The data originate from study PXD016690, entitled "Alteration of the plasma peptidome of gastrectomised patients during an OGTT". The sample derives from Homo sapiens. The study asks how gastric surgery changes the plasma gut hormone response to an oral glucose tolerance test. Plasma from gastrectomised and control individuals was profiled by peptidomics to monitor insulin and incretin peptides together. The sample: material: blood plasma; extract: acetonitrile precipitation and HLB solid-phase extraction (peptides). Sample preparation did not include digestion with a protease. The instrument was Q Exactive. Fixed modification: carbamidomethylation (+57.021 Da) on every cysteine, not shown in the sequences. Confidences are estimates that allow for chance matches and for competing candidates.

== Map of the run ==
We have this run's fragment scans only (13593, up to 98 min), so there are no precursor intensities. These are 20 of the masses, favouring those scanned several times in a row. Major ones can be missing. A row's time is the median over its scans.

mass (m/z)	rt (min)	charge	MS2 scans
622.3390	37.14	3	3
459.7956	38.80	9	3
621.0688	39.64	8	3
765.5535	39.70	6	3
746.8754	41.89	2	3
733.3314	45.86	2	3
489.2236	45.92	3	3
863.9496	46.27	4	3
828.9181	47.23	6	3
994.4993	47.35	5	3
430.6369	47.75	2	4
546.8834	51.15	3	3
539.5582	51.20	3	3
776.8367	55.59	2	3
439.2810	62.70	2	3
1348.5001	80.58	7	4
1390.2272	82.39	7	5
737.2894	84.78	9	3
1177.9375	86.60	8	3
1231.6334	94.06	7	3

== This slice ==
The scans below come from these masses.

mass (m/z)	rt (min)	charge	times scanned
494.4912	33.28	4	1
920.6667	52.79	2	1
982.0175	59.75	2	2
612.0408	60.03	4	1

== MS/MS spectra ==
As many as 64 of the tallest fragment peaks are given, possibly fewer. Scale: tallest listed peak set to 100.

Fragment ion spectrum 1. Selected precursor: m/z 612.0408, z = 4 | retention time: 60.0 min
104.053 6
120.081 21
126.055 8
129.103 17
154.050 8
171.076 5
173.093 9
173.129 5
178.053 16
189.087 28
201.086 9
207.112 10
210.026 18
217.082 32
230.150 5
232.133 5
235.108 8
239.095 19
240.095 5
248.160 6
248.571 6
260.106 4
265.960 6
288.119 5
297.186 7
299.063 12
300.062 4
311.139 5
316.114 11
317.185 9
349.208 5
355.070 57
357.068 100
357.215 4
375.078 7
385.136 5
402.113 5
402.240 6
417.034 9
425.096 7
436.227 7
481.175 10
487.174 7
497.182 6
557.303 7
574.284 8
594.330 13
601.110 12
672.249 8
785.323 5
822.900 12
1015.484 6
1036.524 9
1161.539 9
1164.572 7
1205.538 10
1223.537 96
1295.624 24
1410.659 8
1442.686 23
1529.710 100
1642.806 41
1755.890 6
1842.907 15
What each peak is: 104.053 = imm M; 120.081 = imm F; 189.087 = a(2); 217.082 = b(2); 230.150 = y(2)-H2O; 248.160 = y(2); 288.119 = b(3); 316.114 = int. AED; 349.208 = y(3); 557.303 = y(5); 574.284 = y(10)-NH3²⁺; 672.249 = b(7)-H2O; 785.323 = b(8)-H2O; 1036.524 = y(9); 1164.572 = y(10); 1295.624 = y(11); 1442.686 = y(12); 1529.710 = y(13); 1642.806 = y(14); 1755.890 = y(15); 1842.907 = y(16)
Best candidate: SEAEDASLLSFMQGYMKHATKT
ID confidence: near certain

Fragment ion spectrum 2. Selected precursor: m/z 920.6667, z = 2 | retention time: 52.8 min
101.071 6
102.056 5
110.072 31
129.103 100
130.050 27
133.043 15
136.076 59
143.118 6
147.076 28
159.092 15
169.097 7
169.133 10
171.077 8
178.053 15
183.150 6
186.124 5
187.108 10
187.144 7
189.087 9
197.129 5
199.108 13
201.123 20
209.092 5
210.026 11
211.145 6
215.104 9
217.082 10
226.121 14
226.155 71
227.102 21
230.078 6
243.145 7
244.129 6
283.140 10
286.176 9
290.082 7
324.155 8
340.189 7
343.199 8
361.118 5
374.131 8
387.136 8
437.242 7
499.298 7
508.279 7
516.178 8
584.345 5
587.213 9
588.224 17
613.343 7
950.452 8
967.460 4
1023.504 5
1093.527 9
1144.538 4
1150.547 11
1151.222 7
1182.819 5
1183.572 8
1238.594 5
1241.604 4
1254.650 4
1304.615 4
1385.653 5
What each peak is: none made
Best candidate: no peptide assigned

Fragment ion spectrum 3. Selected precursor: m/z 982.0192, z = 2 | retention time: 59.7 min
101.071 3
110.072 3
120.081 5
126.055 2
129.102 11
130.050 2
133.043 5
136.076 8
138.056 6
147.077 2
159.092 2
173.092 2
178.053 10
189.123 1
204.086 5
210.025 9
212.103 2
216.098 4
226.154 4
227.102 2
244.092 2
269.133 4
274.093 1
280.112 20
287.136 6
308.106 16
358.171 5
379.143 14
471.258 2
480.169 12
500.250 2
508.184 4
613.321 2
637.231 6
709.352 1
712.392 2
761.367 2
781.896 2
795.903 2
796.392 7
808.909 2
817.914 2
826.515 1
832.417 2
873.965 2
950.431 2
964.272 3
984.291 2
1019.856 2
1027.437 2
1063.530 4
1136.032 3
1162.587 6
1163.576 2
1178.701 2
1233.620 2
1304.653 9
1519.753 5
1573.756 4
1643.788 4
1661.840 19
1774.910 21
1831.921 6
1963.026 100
What each peak is: 101.071 = imm Q; 120.081 = imm F; 133.043 = a(1); 189.123 = y(2); 280.112 = a(2); 287.136 = int. ASQ; 308.106 = b(2); 358.171 = int. AASQ; 379.143 = b(3); 508.184 = b(4); 637.231 = b(5); 712.392 = y(8)-H2O; 795.903 = b(15)²⁺; 950.431 = b(8); 1063.530 = b(9); 1162.587 = b(10); 1233.620 = b(11); 1304.653 = b(12); 1519.753 = b(14); 1573.756 = b(15)-NH3; 1643.788 = b(16)-H2O; 1661.840 = b(16); 1774.910 = b(17); 1831.921 = b(18); 1963.026 = prec
Best candidate: CFAEEGKKLVAASQAALGL
ID confidence: near certain

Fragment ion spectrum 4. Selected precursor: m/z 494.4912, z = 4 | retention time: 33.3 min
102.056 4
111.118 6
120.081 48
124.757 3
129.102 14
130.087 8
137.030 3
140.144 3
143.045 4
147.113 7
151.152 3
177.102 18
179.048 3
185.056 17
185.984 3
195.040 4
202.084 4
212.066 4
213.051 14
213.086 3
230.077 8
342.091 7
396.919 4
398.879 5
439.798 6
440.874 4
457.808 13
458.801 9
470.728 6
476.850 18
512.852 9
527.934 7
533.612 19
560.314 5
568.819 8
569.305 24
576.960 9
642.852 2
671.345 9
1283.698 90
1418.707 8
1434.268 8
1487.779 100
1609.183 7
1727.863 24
What each peak is: 102.056 = imm E; 120.081 = imm F; 129.102 = y(1)-H2O; 130.087 = y(1)-NH3; 147.113 = y(1); 202.084 = a(2); 212.066 = b(2)-H2O; 213.051 = b(2)-NH3; 230.077 = b(2); 342.091 = b(3)-NH3; 568.819 = y(10)²⁺; 1283.698 = y(11); 1487.779 = y(13); 1727.863 = y(15)-H2O
Best candidate: DNEEGFFSARGHRPLDK
ID confidence: very likely

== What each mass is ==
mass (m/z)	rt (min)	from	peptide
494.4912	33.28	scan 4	DNEEGFFSARGHRPLDK
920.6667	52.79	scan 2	unassigned
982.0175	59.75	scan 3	CFAEEGKKLVAASQAALGL
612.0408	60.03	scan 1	SEAEDASLLSFMQGYMKHATKT